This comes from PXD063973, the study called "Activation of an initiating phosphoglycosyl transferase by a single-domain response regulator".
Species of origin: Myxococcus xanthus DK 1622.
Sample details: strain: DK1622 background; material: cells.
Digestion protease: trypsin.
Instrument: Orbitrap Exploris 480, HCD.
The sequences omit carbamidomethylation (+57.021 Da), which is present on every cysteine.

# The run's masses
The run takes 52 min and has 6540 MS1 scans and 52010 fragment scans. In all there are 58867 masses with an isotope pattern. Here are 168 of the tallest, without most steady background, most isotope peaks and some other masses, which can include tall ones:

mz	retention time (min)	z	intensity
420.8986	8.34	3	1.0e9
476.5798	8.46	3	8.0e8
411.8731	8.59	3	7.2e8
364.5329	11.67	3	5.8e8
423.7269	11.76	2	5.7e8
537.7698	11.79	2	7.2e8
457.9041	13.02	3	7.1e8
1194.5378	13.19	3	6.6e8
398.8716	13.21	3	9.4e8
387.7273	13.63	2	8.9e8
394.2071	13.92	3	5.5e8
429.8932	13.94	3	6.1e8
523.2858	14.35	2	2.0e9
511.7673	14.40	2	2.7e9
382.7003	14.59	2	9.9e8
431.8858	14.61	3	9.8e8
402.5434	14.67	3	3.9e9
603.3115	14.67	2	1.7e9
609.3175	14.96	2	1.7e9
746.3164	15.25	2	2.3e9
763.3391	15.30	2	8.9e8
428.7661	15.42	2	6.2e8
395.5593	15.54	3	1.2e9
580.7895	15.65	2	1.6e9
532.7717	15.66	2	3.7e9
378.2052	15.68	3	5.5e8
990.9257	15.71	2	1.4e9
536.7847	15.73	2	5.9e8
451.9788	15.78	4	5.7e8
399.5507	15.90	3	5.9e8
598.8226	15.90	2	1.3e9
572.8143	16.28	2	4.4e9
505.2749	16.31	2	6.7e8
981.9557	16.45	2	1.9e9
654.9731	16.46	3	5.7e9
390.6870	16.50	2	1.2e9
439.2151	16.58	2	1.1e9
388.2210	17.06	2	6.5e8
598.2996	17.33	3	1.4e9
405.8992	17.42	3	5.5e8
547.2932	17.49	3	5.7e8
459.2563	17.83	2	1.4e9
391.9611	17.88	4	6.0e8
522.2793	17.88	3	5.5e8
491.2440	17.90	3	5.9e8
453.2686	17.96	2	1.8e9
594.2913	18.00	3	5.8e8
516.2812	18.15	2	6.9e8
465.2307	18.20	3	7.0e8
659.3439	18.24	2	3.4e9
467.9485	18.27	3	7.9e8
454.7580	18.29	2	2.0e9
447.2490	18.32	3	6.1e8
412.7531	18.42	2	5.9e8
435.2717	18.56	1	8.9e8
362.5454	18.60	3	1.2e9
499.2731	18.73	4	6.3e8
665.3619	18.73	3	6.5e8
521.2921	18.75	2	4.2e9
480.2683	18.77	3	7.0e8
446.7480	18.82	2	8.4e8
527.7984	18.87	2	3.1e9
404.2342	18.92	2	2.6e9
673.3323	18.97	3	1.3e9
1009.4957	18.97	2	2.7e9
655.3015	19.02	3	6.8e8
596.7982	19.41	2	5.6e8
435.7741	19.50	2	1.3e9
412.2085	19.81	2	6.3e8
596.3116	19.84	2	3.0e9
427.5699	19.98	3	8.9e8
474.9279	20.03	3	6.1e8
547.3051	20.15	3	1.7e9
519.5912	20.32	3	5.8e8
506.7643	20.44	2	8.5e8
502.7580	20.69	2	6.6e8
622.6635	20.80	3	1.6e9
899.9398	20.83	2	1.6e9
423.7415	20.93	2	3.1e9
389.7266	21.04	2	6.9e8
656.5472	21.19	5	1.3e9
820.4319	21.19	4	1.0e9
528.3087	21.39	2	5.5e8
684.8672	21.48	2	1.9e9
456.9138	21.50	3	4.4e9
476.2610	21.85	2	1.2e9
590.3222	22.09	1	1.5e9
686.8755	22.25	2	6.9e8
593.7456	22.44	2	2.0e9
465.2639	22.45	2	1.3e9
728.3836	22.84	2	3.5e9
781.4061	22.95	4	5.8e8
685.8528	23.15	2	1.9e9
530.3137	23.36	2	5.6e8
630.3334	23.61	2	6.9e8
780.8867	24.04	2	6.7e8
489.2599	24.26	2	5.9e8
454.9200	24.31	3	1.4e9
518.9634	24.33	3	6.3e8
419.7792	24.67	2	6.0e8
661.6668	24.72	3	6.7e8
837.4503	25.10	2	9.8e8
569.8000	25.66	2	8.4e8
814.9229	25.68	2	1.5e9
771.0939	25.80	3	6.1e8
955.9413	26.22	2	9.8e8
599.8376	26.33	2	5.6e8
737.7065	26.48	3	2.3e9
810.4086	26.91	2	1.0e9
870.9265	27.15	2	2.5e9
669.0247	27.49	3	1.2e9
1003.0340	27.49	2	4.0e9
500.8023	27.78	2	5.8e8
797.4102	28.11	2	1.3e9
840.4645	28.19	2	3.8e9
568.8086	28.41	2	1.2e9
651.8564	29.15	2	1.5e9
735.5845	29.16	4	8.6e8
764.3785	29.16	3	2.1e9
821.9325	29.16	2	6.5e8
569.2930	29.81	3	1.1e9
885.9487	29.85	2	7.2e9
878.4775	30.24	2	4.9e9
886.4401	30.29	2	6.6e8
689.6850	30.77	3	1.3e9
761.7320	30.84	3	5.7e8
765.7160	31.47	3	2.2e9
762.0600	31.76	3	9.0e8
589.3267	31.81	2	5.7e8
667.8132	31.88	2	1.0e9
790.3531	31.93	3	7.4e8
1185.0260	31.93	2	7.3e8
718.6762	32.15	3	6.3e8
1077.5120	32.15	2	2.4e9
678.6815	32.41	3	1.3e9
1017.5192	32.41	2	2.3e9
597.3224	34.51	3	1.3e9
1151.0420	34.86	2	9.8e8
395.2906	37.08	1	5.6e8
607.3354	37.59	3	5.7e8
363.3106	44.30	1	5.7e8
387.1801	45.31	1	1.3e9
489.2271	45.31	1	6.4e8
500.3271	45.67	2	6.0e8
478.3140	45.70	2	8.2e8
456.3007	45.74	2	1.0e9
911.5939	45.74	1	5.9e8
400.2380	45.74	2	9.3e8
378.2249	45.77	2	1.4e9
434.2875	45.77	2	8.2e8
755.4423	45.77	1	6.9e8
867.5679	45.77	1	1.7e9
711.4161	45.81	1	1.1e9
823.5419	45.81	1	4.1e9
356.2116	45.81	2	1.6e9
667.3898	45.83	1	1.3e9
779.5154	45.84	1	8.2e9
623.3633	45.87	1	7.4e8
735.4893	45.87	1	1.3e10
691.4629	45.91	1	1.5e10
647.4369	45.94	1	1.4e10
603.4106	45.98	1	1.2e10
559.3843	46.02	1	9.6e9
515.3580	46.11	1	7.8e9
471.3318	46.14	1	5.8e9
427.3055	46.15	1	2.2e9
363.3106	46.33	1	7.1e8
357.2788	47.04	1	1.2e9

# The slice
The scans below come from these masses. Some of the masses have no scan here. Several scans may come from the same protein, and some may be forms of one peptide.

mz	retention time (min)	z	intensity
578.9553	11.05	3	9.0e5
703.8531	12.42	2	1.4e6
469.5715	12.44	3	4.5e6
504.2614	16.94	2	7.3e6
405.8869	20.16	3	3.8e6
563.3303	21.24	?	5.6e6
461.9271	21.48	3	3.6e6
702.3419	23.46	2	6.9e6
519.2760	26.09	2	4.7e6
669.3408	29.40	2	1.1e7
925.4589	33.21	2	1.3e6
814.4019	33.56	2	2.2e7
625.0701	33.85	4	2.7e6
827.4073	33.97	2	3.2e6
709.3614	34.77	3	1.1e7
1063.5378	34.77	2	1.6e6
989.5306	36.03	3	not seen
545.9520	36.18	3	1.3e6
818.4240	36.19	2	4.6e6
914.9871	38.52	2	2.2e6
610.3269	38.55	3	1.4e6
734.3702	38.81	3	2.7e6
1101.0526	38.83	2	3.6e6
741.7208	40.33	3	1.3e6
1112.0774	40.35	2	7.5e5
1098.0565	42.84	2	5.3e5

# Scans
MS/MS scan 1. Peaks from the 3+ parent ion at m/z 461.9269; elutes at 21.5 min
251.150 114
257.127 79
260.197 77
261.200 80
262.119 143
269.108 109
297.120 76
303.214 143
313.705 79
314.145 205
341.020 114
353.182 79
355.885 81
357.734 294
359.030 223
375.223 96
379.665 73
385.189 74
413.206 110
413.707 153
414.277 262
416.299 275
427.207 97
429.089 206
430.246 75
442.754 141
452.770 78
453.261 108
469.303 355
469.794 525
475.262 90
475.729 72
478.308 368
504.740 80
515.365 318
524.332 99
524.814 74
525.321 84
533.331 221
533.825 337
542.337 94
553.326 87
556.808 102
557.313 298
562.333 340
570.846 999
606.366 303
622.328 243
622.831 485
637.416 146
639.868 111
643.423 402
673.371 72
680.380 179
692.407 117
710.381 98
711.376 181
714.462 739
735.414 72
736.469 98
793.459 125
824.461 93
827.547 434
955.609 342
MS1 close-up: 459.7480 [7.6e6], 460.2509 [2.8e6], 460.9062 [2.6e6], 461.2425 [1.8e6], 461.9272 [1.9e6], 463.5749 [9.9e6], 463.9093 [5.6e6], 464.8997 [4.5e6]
Labelled peaks: 303.214 = y2 +KR | 416.299 = y3 +L | 515.365 = y4 +V | 643.423 = y5 +Q | 714.462 = y6 +A | 357.734 = y6 2+ | 827.547 = y7 +L | 414.277 = y7 2+ | 955.609 = y8 +Q | 478.308 = y8 2+ | 542.337 = y9 2+ +Q | 570.846 = y10 2+ +G | 606.366 = y11 2+ +A | 313.705 = y5-NH3 2+ | 469.794 = y8-NH3 2+ | 533.825 = y9-NH3 2+ | 562.333 = y10-NH3 2+ | 257.127 = internal QQ | 314.145 = internal GQQ
Proposed peptides:
  DGAGQQLAQVLKR (near certain, 99%)
Source protein: Non-ribosomal peptide synthase/polyketide synthase (MXAN_4299, Q1D4E9)

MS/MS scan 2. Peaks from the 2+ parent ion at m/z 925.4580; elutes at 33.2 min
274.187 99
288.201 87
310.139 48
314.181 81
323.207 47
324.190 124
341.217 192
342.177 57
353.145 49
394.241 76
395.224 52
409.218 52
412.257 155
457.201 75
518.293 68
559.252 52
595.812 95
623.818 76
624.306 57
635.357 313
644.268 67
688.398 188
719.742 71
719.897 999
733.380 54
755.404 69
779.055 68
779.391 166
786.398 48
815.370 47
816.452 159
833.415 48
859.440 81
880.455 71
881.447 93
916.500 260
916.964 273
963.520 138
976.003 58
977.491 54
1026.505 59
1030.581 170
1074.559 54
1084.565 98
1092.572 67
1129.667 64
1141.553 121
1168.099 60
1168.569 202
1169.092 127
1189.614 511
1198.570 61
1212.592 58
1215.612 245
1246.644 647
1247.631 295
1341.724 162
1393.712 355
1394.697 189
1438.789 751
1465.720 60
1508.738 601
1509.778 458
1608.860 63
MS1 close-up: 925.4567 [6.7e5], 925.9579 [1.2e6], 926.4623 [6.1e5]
Labelled peaks: 288.201 = y2 +LR | 518.293 = y4 +TE | 688.398 = y6 +GI | 816.452 = y7 +Q | 963.520 = y8 +F | 1092.572 = y9 +E | 1189.614 = y10 +P | 1246.644 = y11 +G | 623.818 = y11 2+ | 1393.712 = y12 +F | 1508.738 = y13 +D | 342.177 = b4 | 457.201 = b5 +D | 1074.559 = y9-H2O | 859.440 = y16-H2O 2+ | 644.268 = b7-NH3 | 314.181 = a4 | 559.252 = internal PEFQG
Proposed peptides:
  NAGVDFGPEFQGITELR (near certain, 99%)
Source protein: Non-ribosomal peptide synthase/polyketide synthase (MXAN_4299, Q1D4E9)

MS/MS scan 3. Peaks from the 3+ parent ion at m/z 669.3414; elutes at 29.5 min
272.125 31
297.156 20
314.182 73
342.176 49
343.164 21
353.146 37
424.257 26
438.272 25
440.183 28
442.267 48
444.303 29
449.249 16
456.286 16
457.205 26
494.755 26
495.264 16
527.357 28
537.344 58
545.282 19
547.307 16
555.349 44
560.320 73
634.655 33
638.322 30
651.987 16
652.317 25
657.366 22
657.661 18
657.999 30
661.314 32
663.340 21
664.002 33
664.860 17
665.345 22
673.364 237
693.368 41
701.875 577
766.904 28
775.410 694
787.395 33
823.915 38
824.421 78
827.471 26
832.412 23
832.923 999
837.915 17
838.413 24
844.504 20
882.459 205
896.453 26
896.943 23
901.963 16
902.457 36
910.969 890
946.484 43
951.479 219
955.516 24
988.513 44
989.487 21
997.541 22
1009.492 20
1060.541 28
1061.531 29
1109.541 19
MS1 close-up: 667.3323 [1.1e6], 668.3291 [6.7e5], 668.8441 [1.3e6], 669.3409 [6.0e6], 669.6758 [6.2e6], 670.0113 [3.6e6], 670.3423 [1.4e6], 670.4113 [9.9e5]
Relative to scan 2, this peptide measures about 156.10 Da heavier. Shared peaks include that scan's b4 and b5. Moved by the same mass, divided by the ion's charge: that scan's y2 to 444.303 (y3 here), y6 to 844.504 (y7 here), y11 2+ to 701.875 (y12 2+ here).
Labelled peaks: 444.303 = y3 +LRR | 844.504 = y7 | 560.320 = y9 2+ +FQ | 673.364 = y11 2+ +PE | 701.875 = y12 2+ +G | 775.410 = y13 2+ +F | 832.923 = y14 2+ +D | 882.459 = y15 2+ +V | 910.969 = y16 2+ +G | 946.484 = y17 2+ +A | 342.176 = b4 | 457.205 = b5 +D | 657.366 = y5-NH3 | 827.471 = y7-NH3 | 693.368 = y12-NH3 2+ | 766.904 = y13-NH3 2+ | 823.915 = y14-H2O 2+ | 901.963 = y16-H2O 2+ | 902.457 = y16-NH3 2+ | 314.182 = a4 | 663.340 = precursor-H2O 3+ | 272.125 = internal GVD | 343.164 = internal AGVD
Proposed peptides:
  NAGVDFGPEFQGITELRR (near certain, 99%)
Source protein: Non-ribosomal peptide synthase/polyketide synthase (MXAN_4299, Q1D4E9)

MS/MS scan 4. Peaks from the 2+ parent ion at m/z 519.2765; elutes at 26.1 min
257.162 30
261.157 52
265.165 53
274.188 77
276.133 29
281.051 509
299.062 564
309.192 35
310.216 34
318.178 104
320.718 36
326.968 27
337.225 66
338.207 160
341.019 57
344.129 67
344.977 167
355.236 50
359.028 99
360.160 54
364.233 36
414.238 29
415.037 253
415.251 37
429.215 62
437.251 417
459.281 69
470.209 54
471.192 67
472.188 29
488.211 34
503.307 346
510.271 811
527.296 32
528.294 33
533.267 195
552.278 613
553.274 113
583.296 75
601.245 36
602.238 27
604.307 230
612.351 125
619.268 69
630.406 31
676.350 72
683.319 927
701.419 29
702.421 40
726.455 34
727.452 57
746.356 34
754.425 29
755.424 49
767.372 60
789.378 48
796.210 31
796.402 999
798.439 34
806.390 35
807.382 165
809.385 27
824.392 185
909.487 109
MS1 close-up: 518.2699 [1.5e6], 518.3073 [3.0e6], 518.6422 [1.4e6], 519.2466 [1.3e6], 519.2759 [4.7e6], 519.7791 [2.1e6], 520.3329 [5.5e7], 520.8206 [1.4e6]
Labelled peaks: 274.188 = y2 +VR | 437.251 = y3 +Y | 552.278 = y4 +D | 683.319 = y5 +M | 796.402 = y6 +L | 909.487 = y7 +L | 355.236 = b3 +QLL | 257.162 = y2-NH3 | 337.225 = b3-H2O | 338.207 = b3-NH3 | 583.296 = b5-H2O | 746.356 = b6-H2O | 510.271 = precursor-H2O 2+ | 360.160 = internal LMD
Proposed peptides:
  QLLMDYVR (near certain, 99%)
Source protein: Non-ribosomal peptide synthase/polyketide synthase (MXAN_4299, Q1D4E9)

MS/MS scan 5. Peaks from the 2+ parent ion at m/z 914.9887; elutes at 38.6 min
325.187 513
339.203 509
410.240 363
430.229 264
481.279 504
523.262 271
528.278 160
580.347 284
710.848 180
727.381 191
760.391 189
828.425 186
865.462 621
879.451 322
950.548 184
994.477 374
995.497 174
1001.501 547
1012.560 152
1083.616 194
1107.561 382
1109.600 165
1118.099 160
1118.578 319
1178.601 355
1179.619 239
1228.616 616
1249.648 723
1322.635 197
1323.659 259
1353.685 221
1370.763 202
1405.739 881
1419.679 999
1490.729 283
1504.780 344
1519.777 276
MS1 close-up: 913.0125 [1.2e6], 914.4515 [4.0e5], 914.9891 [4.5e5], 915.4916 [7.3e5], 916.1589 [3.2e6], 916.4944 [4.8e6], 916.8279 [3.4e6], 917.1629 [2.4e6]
Labelled peaks: 523.262 = y5 | 879.451 = y8 +WAV | 994.477 = y9 +D | 1107.561 = y10 +I | 1178.601 = y11 +A | 1249.648 = y12 +A | 1405.739 = y14 +GV | 1504.780 = y15 +V | 865.462 = y17 2+ +PQ | 325.187 = b3 +VPQ | 481.279 = b5 +VG | 580.347 = b6 +V | 950.548 = b10
Proposed peptides:
  VPQVGVAAIDWAVFGSGR (near certain, 99%)
Source protein: Non-ribosomal peptide synthase/polyketide synthase (MXAN_4299, Q1D4E9)

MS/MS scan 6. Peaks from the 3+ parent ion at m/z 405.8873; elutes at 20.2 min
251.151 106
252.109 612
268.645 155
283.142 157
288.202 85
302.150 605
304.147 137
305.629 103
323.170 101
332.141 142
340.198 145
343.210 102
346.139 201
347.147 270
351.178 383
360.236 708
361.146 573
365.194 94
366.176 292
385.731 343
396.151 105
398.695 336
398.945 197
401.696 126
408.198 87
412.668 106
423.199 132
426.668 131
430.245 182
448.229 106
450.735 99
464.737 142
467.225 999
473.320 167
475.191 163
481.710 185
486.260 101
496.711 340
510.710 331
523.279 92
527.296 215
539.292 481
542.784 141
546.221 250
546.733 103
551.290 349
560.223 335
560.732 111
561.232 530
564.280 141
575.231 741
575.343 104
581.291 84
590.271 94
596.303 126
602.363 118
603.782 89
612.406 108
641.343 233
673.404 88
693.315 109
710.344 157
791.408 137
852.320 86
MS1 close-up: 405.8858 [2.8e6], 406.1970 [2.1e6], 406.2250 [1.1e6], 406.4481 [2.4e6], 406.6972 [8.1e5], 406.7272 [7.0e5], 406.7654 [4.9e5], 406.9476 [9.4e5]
Labelled peaks: nothing assigned
Proposed peptides: no reliable match

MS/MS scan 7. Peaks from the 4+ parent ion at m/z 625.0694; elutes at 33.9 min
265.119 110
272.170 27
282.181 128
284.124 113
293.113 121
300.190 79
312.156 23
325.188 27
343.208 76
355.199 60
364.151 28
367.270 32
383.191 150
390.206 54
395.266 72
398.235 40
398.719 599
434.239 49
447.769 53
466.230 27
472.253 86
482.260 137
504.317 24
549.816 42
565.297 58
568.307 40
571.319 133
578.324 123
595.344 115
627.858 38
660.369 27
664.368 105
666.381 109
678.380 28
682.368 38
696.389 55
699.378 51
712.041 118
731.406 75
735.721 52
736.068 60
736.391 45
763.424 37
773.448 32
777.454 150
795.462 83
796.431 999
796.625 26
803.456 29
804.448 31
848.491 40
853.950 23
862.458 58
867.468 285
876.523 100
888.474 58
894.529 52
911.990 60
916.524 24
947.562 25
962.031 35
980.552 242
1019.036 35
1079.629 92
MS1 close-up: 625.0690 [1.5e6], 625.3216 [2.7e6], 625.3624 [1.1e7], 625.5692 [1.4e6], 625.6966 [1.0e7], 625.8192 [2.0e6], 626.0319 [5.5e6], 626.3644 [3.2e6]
Labelled peaks: nothing assigned
Proposed peptides: unidentified
Seems to contain ions of: LVSIPADVVLAPQVEAPR/3 at m/z 625.36, with 272.170 = y2 | 300.190 = b3 | 343.208 = y3 | 472.253 = y4 | 571.319 = y5 | 696.389 = b7 | 699.378 = y6 | 795.462 = b8 | 796.431 = y7 | 867.468 = y8 | 894.529 = b9 | 980.552 = y9

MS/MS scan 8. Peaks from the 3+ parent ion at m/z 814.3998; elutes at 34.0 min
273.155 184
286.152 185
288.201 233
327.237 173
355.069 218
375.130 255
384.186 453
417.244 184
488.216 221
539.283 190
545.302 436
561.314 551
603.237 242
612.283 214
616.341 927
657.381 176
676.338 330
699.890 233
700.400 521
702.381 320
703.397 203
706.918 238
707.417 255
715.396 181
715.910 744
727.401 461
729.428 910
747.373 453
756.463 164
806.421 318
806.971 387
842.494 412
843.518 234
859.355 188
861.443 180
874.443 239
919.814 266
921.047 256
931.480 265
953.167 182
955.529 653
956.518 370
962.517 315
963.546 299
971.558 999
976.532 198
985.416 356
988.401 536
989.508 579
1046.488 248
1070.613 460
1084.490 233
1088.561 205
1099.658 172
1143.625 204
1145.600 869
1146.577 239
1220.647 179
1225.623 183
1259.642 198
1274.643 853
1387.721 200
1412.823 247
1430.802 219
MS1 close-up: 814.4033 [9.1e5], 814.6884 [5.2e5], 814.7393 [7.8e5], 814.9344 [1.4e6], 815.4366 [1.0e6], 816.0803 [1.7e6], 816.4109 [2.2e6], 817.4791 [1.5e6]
Labelled peaks: 288.201 = y2 +IR | 417.244 = y3 +E | 545.302 = y4 +Q | 273.155 = y4 2+ | 616.341 = y5 +A | 729.428 = y6 +L | 842.494 = y7 +L | 971.558 = y8 +E | 1070.613 = y9 +V | 727.401 = y13 2+ | 375.130 = b3 +CVD | 488.216 = b4 +L | 603.237 = b5 +D | 859.355 = b8 +AQG | 988.401 = b9 +E | 384.186 = internal PSAQ
Proposed peptides:
  CVDLDAQGEPSAQVELLAQEIR (very likely, 90%)
Source protein: Non-ribosomal peptide synthase/polyketide synthase (MXAN_4299, Q1D4E9)

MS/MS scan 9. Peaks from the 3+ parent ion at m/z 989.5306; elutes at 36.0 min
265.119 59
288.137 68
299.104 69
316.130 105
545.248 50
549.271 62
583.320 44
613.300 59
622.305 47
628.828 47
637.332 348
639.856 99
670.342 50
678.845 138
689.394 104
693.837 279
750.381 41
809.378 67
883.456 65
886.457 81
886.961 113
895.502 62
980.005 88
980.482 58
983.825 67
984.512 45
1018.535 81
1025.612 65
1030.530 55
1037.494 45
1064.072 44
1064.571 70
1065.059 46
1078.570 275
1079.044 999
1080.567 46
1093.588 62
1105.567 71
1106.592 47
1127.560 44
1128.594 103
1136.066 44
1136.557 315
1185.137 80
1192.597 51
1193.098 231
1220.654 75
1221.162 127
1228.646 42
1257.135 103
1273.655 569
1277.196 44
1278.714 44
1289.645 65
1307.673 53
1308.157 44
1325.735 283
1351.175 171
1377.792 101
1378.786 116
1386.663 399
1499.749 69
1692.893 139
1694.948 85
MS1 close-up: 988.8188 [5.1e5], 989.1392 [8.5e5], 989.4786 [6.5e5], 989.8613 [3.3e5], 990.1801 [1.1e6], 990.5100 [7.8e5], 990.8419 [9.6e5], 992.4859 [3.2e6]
Labelled peaks: 1018.535 = y9 | 1105.567 = y10 +S | 1273.655 = y12 +PA | 637.332 = y12 2+ | 1064.072 = y20 2+ | 1128.594 = y21 2+ +E | 1185.137 = y22 2+ +L | 1220.654 = y23 2+ +A | 1277.196 = y24 2+ +L | 1325.735 = y25 2+ +P | 316.130 = b2 +WE | 1692.893 = b15 | 628.828 = y12-NH3 2+ | 1136.557 = b10-NH3 | 886.457 = b16-H2O 2+ | 886.961 = b16-NH3 2+ | 288.137 = a2 | 1064.571 = y20 2+ 13C | 1221.162 = y23 2+ 13C
Proposed peptides:
  WEPLALEGTRPETLVPASGACLILSER isolated at M+1 (very likely, 90%)
Source protein: Non-ribosomal peptide synthase/polyketide synthase (MXAN_4299, Q1D4E9)

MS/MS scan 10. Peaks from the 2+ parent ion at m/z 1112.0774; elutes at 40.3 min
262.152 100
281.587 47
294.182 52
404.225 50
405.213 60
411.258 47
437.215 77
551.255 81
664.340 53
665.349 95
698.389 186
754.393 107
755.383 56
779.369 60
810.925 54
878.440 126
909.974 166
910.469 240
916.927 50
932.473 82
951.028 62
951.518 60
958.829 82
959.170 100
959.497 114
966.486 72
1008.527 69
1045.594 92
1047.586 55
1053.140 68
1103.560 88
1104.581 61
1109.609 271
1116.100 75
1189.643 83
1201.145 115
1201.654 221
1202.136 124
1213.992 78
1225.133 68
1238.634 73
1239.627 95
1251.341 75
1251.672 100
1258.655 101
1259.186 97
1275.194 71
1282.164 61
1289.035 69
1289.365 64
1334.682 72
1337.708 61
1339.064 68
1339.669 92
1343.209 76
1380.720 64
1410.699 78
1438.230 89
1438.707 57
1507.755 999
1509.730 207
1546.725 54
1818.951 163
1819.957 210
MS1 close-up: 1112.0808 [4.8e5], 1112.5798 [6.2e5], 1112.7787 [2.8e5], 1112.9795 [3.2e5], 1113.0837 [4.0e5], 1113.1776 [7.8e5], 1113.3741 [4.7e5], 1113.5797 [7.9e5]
Labelled peaks: 404.225 = y4 | 1238.634 = y12 | 1339.669 = y13 +T | 1410.699 = y14 +A | 1507.755 = y15 +P | 754.393 = y15 2+ | 810.925 = y16 2+ +L | 1818.951 = y18 +PT | 909.974 = y18 2+ | 405.213 = b4 | 698.389 = b7-H2O | 1103.560 = precursor-NH3 2+ | 910.469 = y18 2+ 13C | 1239.627 = y12 13C | 1819.957 = y18 13C
Proposed peptides:
  VFGTPTLPATGYVEMALAAGTR (very likely, 90%)
Source protein: Non-ribosomal peptide synthase/polyketide synthase (MXAN_4299, Q1D4E9)

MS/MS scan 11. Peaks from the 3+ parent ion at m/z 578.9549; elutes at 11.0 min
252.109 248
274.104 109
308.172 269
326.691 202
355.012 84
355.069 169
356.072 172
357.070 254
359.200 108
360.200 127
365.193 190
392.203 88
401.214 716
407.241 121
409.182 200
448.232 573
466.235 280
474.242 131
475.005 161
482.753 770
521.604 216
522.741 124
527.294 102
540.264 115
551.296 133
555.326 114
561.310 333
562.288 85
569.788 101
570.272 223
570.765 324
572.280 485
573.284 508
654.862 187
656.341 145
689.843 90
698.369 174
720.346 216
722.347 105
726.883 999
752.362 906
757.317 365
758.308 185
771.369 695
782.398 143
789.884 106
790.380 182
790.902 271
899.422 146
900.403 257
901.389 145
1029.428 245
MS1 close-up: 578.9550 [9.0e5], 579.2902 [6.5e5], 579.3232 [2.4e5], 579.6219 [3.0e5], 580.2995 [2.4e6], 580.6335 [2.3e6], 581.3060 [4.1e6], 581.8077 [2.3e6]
Labelled peaks: 482.753 = y8 2+ | 540.264 = y9 2+ +D | 689.843 = y12 2+ +VAE | 789.884 = y14 2+ +AE | 527.294 = b5 | 656.341 = b6 +E | 771.369 = b7 +D | 899.422 = b8 +Q | 752.362 = b13 2+ | 720.346 = y6-NH3 | 474.242 = y8-NH3 2+ | 573.284 = precursor-NH3 3+ | 790.380 = y14 2+ 13C
Proposed peptides:
  RAEVAEDQVAYRDGR (near certain, 99%)
Source protein: Non-ribosomal peptide synthase/polyketide synthase (MXAN_4299, Q1D4E9)

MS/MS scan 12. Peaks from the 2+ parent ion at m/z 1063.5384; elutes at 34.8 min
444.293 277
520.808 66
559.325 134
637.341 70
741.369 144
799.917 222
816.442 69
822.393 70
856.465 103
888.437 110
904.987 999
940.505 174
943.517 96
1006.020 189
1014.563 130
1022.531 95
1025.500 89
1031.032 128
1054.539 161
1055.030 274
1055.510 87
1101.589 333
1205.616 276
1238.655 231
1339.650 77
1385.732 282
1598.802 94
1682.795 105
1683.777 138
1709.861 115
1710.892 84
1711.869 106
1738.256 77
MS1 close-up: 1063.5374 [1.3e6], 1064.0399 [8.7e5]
Labelled peaks: 444.293 = y4 | 559.325 = y5 +D | 943.517 = y9 | 1014.563 = y10 +A | 1101.589 = y11 +S | 1238.655 = y12 +H | 1385.732 = y13 +F | 1598.802 = y16 +GGV | 799.917 = y16 2+ | 856.465 = y17 2+ +L | 904.987 = y18 2+ +P | 940.505 = y19 2+ +A | 1006.020 = y20 2+ +M | 741.369 = b8 | 888.437 = b9 +F | 1025.500 = b10 +H | 1339.650 = b14 | 1682.795 = b17 +LDD | 1054.539 = precursor-H2O 2+ | 1055.030 = precursor-NH3 2+
Proposed peptides:
  DMAPLGGVFHSAGVLDDGVLR (near certain, 99%)
Source protein: Non-ribosomal peptide synthase/polyketide synthase (MXAN_4299, Q1D4E9)

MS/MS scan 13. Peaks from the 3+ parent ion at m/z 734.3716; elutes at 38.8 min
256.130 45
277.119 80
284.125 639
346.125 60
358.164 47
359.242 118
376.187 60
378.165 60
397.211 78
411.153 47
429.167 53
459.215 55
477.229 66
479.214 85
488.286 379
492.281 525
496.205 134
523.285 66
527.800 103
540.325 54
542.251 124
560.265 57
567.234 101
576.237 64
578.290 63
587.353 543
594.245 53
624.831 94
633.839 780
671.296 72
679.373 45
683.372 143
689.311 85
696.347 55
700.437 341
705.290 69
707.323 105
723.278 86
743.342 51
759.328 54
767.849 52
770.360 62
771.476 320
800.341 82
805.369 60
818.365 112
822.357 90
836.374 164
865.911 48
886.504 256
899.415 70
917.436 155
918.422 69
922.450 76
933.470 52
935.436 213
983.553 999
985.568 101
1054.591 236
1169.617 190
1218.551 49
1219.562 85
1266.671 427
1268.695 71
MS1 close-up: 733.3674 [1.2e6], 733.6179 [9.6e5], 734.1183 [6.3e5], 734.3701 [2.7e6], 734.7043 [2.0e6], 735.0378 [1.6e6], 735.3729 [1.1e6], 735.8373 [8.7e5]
Labelled peaks: 359.242 = y3 +ALR | 488.286 = y4 +E | 587.353 = y5 +V | 700.437 = y6 +L | 771.476 = y7 +A | 886.504 = y8 +D | 983.553 = y9 +P | 492.281 = y9 2+ | 1054.591 = y10 +A | 527.800 = y10 2+ | 1169.617 = y11 +D | 1266.671 = y12 +P | 633.839 = y12 2+ | 683.372 = y13 2+ +V | 358.164 = b3 +IDE | 459.215 = b4 +T | 560.265 = b5 +T | 707.323 = b6 +F | 836.374 = b7 +E | 935.436 = b8 +V | 1218.551 = b11 +PDA | 624.831 = y12-H2O 2+ | 542.251 = b5-H2O | 689.311 = b6-H2O | 818.365 = b7-H2O | 917.436 = b8-H2O | 277.119 = internal FE | 284.125 = internal PDA | 346.125 = internal DET | 376.187 = internal FEV | 378.165 = internal TFE | 397.211 = internal PDAL | 479.214 = internal ETTF | 496.205 = internal PDAPD
Proposed peptides:
  IDETTFEVPDAPDALVEALR (near certain, 99%)
Source protein: Non-ribosomal peptide synthase/polyketide synthase (MXAN_4299, Q1D4E9)

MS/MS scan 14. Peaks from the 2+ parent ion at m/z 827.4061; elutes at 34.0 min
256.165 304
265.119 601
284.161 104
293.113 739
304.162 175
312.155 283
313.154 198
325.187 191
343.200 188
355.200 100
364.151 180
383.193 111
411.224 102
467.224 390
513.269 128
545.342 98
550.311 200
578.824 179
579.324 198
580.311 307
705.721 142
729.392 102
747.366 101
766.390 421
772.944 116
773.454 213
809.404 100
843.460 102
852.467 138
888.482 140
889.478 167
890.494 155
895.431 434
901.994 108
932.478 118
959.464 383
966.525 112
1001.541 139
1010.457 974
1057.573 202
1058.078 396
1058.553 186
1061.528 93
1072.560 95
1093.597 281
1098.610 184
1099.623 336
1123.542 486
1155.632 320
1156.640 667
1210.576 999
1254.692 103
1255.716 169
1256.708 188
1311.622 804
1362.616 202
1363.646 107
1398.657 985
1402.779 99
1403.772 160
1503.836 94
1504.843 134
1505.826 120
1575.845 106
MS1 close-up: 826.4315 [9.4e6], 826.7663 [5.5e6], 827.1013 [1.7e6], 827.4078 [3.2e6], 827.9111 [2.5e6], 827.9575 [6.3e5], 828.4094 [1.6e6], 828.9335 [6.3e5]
Labelled peaks: 304.162 = y2 +ER | 467.224 = y3 +Y | 580.311 = y4 +L | 766.390 = y5 +W | 895.431 = y6 +E | 1010.457 = y7 +D | 1123.542 = y8 +L | 1210.576 = y9 +S | 1311.622 = y10 +T | 1398.657 = y11 +S | 256.165 = b3 +AAL | 343.200 = b4 +S | 747.366 = y12-H2O 2+ | 325.187 = b4-H2O | 513.269 = b6-H2O | 265.119 = internal YE-CO | 293.113 = internal YE
Proposed peptides:
  AALSTSLDEWLYER (near certain, 99%)
Source protein: Non-ribosomal peptide synthase/polyketide synthase (MXAN_4299, Q1D4E9)

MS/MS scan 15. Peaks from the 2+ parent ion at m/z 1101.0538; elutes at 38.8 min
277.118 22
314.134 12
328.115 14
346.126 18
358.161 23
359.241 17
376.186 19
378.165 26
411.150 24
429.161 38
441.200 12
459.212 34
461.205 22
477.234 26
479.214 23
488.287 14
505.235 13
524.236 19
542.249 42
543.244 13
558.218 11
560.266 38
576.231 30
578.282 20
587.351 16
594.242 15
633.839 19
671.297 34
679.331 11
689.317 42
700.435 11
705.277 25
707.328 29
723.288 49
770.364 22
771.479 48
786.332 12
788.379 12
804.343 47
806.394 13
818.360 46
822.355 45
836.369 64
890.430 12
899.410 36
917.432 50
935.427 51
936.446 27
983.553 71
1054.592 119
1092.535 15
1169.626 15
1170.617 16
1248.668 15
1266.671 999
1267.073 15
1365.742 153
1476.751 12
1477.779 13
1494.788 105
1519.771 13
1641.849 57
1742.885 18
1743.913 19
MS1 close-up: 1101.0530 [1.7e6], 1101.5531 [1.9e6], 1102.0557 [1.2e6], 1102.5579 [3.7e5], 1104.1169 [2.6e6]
The same neutral mass as scan 13, at another charge and at about the same time. Recurring here: scan 13's y5, y6, y7, y9, y10, y11, y12 and y12 2+.
Labelled peaks: 359.241 = y3 +ALR | 488.287 = y4 +E | 587.351 = y5 +V | 700.435 = y6 +L | 771.479 = y7 +A | 983.553 = y9 +PD | 1054.592 = y10 +A | 1169.626 = y11 +D | 1266.671 = y12 +P | 633.839 = y12 2+ | 1365.742 = y13 +V | 1494.788 = y14 +E | 1641.849 = y15 +F | 1742.885 = y16 +T | 358.161 = b3 +IDE | 459.212 = b4 +T | 560.266 = b5 +T | 707.328 = b6 +F | 836.369 = b7 +E | 935.427 = b8 +V | 1248.668 = y12-H2O | 441.200 = b4-H2O | 542.249 = b5-H2O | 689.317 = b6-H2O | 818.360 = b7-H2O | 917.432 = b8-H2O | 679.331 = a6 | 1092.535 = precursor-NH3 2+ | 277.118 = internal FE | 328.115 = internal DET-H2O | 346.126 = internal DET | 376.186 = internal FEV | 378.165 = internal TFE | 477.234 = internal TFEV | 479.214 = internal ETTF
Proposed peptides:
  IDETTFEVPDAPDALVEALR (near certain, 99%)
Source protein: Non-ribosomal peptide synthase/polyketide synthase (MXAN_4299, Q1D4E9)

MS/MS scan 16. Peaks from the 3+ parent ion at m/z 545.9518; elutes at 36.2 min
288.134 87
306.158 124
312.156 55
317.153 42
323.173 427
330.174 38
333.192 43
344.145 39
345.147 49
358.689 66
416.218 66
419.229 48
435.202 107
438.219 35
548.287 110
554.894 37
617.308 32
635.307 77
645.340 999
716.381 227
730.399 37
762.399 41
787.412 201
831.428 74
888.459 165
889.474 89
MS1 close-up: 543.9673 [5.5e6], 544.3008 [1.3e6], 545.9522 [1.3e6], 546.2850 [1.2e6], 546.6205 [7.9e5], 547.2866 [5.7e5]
Labelled peaks: 306.158 = y2 +MR | 435.202 = y3 +E | 548.287 = y4 +I | 645.340 = y5 +P | 323.173 = y5 2+ | 716.381 = y6 +A | 358.689 = y6 2+ | 787.412 = y7 +A | 888.459 = y8 +T | 419.229 = b4 | 635.307 = b6 +DT | 288.134 = b3-H2O | 831.428 = b8-H2O
Proposed peptides:
  ASFLDTLTAAPIEMR (near certain, 99%)
Source protein: Non-ribosomal peptide synthase/polyketide synthase (MXAN_4299, Q1D4E9)

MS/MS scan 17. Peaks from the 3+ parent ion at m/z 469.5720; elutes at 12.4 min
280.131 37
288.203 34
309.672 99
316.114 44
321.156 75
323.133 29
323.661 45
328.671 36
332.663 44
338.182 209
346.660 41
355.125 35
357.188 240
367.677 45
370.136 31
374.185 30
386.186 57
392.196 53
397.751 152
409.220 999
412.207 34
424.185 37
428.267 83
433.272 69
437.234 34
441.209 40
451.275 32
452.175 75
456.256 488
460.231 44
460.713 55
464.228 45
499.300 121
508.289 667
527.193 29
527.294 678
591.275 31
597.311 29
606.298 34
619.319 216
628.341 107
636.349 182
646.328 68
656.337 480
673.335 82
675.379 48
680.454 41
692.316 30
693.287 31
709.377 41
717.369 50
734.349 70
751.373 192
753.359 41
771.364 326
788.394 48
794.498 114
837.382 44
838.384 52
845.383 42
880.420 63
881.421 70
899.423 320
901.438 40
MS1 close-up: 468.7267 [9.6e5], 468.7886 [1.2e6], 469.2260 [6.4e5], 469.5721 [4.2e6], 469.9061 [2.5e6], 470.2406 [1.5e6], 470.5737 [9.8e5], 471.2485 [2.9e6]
Against scan 11, this peptide measures about 328.15 Da lighter. Shared peaks include scan 11's b5, b6, b7 and b8.
Labelled peaks: 338.182 = y2 +YR | 409.220 = y3 +A | 508.289 = y4 +V | 636.349 = y5 +Q | 751.373 = y6 +D | 880.420 = y7 +E | 357.188 = b3 +RAE | 456.256 = b4 +V | 527.294 = b5 +A | 656.337 = b6 +E | 328.671 = b6 2+ | 771.364 = b7 +D | 386.186 = b7 2+ | 899.423 = b8 +Q | 321.156 = y2-NH3 | 392.196 = y3-NH3 | 619.319 = y5-NH3 | 734.349 = y6-NH3 | 367.677 = y6-NH3 2+ | 753.359 = b7-H2O | 441.209 = b8-H2O 2+ | 499.300 = a5 | 628.341 = a6 | 316.114 = internal AED | 881.421 = y7 13C
Proposed peptides:
  RAEVAEDQVAYR (near certain, 99%)
Source protein: Non-ribosomal peptide synthase/polyketide synthase (MXAN_4299, Q1D4E9)

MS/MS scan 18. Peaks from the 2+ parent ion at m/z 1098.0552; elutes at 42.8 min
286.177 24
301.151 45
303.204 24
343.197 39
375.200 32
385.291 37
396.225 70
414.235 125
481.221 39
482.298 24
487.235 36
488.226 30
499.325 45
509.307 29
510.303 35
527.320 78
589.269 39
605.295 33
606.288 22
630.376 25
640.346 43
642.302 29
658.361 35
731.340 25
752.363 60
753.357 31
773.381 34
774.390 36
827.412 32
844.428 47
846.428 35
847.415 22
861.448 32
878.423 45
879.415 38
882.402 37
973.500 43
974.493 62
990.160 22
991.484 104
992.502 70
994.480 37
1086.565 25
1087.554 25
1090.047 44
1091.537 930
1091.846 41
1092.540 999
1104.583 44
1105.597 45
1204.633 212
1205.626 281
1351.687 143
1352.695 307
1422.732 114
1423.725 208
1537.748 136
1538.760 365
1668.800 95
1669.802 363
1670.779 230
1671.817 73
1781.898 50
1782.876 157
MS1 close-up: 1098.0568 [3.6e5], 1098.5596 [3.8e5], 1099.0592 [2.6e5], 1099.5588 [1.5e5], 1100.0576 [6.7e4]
Labelled peaks: 375.200 = y3 +EAR | 605.295 = y5 +TE | 752.363 = y6 +F | 994.480 = y8 +LE | 1091.537 = y9 +P | 1204.633 = y10 +I | 1351.687 = y11 +F | 1422.732 = y12 +A | 1537.748 = y13 +D | 1668.800 = y14 +M | 1781.898 = y15 +L | 286.177 = b3 +LAT | 414.235 = b4 +Q | 527.320 = b5 +L | 658.361 = b6 +M | 773.381 = b7 +D | 844.428 = b8 +A | 991.484 = b9 +F | 1104.583 = b10 +I | 396.225 = b4-H2O | 509.307 = b5-H2O | 640.346 = b6-H2O | 827.412 = b8-NH3 | 973.500 = b9-H2O | 1086.565 = b10-H2O | 1087.554 = b10-NH3 | 499.325 = a5 | 301.151 = internal ATQ | 343.197 = internal TQL | 1092.540 = y9 13C | 1205.626 = y10 13C
Proposed peptides:
  LATQLMDAFIPLEFTEEAR (near certain, 99%)
Source protein: Non-ribosomal peptide synthase/polyketide synthase (MXAN_4299, Q1D4E9)

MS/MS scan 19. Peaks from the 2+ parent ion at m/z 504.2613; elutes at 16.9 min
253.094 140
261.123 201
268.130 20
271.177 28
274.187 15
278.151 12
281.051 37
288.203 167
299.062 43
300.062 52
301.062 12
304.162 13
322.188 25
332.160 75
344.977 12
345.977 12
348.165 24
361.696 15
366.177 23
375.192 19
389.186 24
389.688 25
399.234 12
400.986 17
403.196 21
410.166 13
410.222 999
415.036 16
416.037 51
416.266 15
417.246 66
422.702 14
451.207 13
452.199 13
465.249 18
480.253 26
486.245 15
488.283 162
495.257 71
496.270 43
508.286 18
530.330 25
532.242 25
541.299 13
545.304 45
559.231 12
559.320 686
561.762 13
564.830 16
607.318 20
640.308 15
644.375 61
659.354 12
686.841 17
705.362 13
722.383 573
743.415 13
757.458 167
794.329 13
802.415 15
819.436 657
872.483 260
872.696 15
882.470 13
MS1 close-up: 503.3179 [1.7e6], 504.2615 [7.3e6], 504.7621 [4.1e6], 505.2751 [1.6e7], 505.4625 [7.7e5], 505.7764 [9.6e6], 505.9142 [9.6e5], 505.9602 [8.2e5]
Labelled peaks: 288.203 = y2 +LR | 417.246 = y3 +E | 488.283 = y4 +A | 559.320 = y5 +A | 722.383 = y6 +Y | 361.696 = y6 2+ | 819.436 = y7 +P | 410.222 = y7 2+ | 271.177 = y2-NH3 | 399.234 = y3-H2O | 705.362 = y6-NH3 | 802.415 = y7-NH3 | 268.130 = b3-H2O | 495.257 = precursor-H2O 2+ | 261.123 = internal PY | 332.160 = internal PYA | 403.196 = internal PYAA | 532.242 = internal PYAAE
Proposed peptides:
  STPYAAELR (near certain, 99%)
Source protein: Non-ribosomal peptide synthase/polyketide synthase (MXAN_4299, Q1D4E9)

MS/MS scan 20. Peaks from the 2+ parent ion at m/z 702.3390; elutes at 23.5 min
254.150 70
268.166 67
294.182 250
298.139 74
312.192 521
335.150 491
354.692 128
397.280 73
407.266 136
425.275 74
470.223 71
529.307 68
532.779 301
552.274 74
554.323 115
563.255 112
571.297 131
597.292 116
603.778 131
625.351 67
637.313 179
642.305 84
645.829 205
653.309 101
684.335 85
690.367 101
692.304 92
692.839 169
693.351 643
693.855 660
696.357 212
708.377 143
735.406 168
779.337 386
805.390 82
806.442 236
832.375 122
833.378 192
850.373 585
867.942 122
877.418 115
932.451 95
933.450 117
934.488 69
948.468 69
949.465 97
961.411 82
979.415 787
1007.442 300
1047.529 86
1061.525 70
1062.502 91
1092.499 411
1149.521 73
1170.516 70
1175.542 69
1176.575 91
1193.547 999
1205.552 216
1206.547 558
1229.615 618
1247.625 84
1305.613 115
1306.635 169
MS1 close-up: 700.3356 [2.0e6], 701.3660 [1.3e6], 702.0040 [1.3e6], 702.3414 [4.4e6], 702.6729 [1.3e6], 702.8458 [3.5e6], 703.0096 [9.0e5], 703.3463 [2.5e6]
Labelled peaks: 335.150 = y2 +CR | 563.255 = y4 +LD | 692.304 = y5 +E | 779.337 = y6 +S | 850.373 = y7 +A | 979.415 = y8 +E | 1092.499 = y9 +I | 1193.547 = y10 +T | 1306.635 = y11 +L | 312.192 = b3 +PLT | 425.275 = b4 +I | 554.323 = b5 +E | 625.351 = b6 +A | 961.411 = y8-H2O | 1175.542 = y10-H2O | 294.182 = b3-H2O | 407.266 = b4-H2O | 397.280 = a4
Proposed peptides:
  PLTIEASELDCR (very likely, 90%)
Source protein: Non-ribosomal peptide synthase/polyketide synthase (MXAN_4299, Q1D4E9)

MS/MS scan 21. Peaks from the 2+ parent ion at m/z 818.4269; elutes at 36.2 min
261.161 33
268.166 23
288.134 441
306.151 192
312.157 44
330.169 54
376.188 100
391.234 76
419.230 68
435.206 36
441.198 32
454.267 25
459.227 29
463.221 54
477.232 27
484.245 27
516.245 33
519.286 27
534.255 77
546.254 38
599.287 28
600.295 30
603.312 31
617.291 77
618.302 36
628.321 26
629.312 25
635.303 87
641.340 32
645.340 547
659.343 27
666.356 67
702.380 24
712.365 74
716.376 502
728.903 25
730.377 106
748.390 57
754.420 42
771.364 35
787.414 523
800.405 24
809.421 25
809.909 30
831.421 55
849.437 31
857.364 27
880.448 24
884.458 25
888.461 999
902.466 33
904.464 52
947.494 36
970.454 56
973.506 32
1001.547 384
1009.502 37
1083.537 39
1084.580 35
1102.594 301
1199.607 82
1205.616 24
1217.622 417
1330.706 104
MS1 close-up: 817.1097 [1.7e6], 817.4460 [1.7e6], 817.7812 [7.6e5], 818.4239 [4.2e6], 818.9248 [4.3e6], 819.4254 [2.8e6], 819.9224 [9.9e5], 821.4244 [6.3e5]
The same neutral mass as scan 16, in a different charge state and at about the same time. The peaks in common include scan 16's b4, b6, y3, y5, y6, y7 and y8.
Labelled peaks: 435.206 = y3 +EMR | 645.340 = y5 +PI | 716.376 = y6 +A | 787.414 = y7 +A | 888.461 = y8 +T | 1001.547 = y9 +L | 1102.594 = y10 +T | 1217.622 = y11 +D | 419.230 = b4 | 534.255 = b5 +D | 635.303 = b6 +T | 748.390 = b7 +L | 849.437 = b8 +T | 1084.580 = y10-H2O | 1199.607 = y11-H2O | 288.134 = b3-H2O | 516.245 = b5-H2O | 617.291 = b6-H2O | 730.377 = b7-H2O | 831.421 = b8-H2O | 902.466 = b9-H2O | 973.506 = b10-H2O | 391.234 = a4 | 809.421 = precursor-H2O 2+ | 809.909 = precursor-NH3 2+ | 261.161 = internal FL | 312.157 = internal LDT-H2O | 330.169 = internal LDT | 376.188 = internal FLD | 463.221 = internal SFLD | 477.232 = internal FLDT
Proposed peptides:
  ASFLDTLTAAPIEMR (near certain, 99%)
Source protein: Non-ribosomal peptide synthase/polyketide synthase (MXAN_4299, Q1D4E9)

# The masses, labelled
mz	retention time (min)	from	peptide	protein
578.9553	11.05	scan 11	RAEVAEDQVAYRDGR	Non-ribosomal peptide synthase/polyketide synthase (Q1D4E9)
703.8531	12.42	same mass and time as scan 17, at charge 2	RAEVAEDQVAYR	Non-ribosomal peptide synthase/polyketide synthase (Q1D4E9)
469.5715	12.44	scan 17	RAEVAEDQVAYR	Non-ribosomal peptide synthase/polyketide synthase (Q1D4E9)
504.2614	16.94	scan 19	STPYAAELR	Non-ribosomal peptide synthase/polyketide synthase (Q1D4E9)
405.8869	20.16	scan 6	unknown	-
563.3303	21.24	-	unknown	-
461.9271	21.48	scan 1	DGAGQQLAQVLKR	Non-ribosomal peptide synthase/polyketide synthase (Q1D4E9)
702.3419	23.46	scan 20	PLTIEASELDCR	Non-ribosomal peptide synthase/polyketide synthase (Q1D4E9)
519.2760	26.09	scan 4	QLLMDYVR	Non-ribosomal peptide synthase/polyketide synthase (Q1D4E9)
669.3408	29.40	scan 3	NAGVDFGPEFQGITELRR	Non-ribosomal peptide synthase/polyketide synthase (Q1D4E9)
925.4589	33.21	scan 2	NAGVDFGPEFQGITELR	Non-ribosomal peptide synthase/polyketide synthase (Q1D4E9)
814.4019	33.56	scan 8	CVDLDAQGEPSAQVELLAQEIR	Non-ribosomal peptide synthase/polyketide synthase (Q1D4E9)
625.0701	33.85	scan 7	unknown	-
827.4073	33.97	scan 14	AALSTSLDEWLYER	Non-ribosomal peptide synthase/polyketide synthase (Q1D4E9)
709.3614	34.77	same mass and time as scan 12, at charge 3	DMAPLGGVFHSAGVLDDGVLR	Non-ribosomal peptide synthase/polyketide synthase (Q1D4E9)
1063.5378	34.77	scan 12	DMAPLGGVFHSAGVLDDGVLR	Non-ribosomal peptide synthase/polyketide synthase (Q1D4E9)
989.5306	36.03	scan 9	WEPLALEGTRPETLVPASGACLILSER isolated at M+1	Non-ribosomal peptide synthase/polyketide synthase (Q1D4E9)
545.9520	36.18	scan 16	ASFLDTLTAAPIEMR	Non-ribosomal peptide synthase/polyketide synthase (Q1D4E9)
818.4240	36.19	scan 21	ASFLDTLTAAPIEMR	Non-ribosomal peptide synthase/polyketide synthase (Q1D4E9)
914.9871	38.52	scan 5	VPQVGVAAIDWAVFGSGR	Non-ribosomal peptide synthase/polyketide synthase (Q1D4E9)
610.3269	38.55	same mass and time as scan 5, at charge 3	VPQVGVAAIDWAVFGSGR	Non-ribosomal peptide synthase/polyketide synthase (Q1D4E9)
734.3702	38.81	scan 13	IDETTFEVPDAPDALVEALR	Non-ribosomal peptide synthase/polyketide synthase (Q1D4E9)
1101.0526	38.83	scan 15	IDETTFEVPDAPDALVEALR	Non-ribosomal peptide synthase/polyketide synthase (Q1D4E9)
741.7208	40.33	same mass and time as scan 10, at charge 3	VFGTPTLPATGYVEMALAAGTR	Non-ribosomal peptide synthase/polyketide synthase (Q1D4E9)
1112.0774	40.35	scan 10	VFGTPTLPATGYVEMALAAGTR	Non-ribosomal peptide synthase/polyketide synthase (Q1D4E9)
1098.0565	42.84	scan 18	LATQLMDAFIPLEFTEEAR	Non-ribosomal peptide synthase/polyketide synthase (Q1D4E9)

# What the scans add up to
- Scans 1, 2, 3, 4, 5, 8, 9, 10, 11, 12, 13, 14, 15, 16, 17, 18, 19, 20 and 21: 17 peptides of Non-ribosomal peptide synthase/polyketide synthase (MXAN_4299, Q1D4E9). These scans cover residues 2079-2100, 2201-2218, 2332-2345, 2347-2386, 2403-2422, 2509-2542, 2544-2558, 2662-2682, 2801-2827, 2839-2853, 2855-2862 and 2922-2940 of its 2973 residues.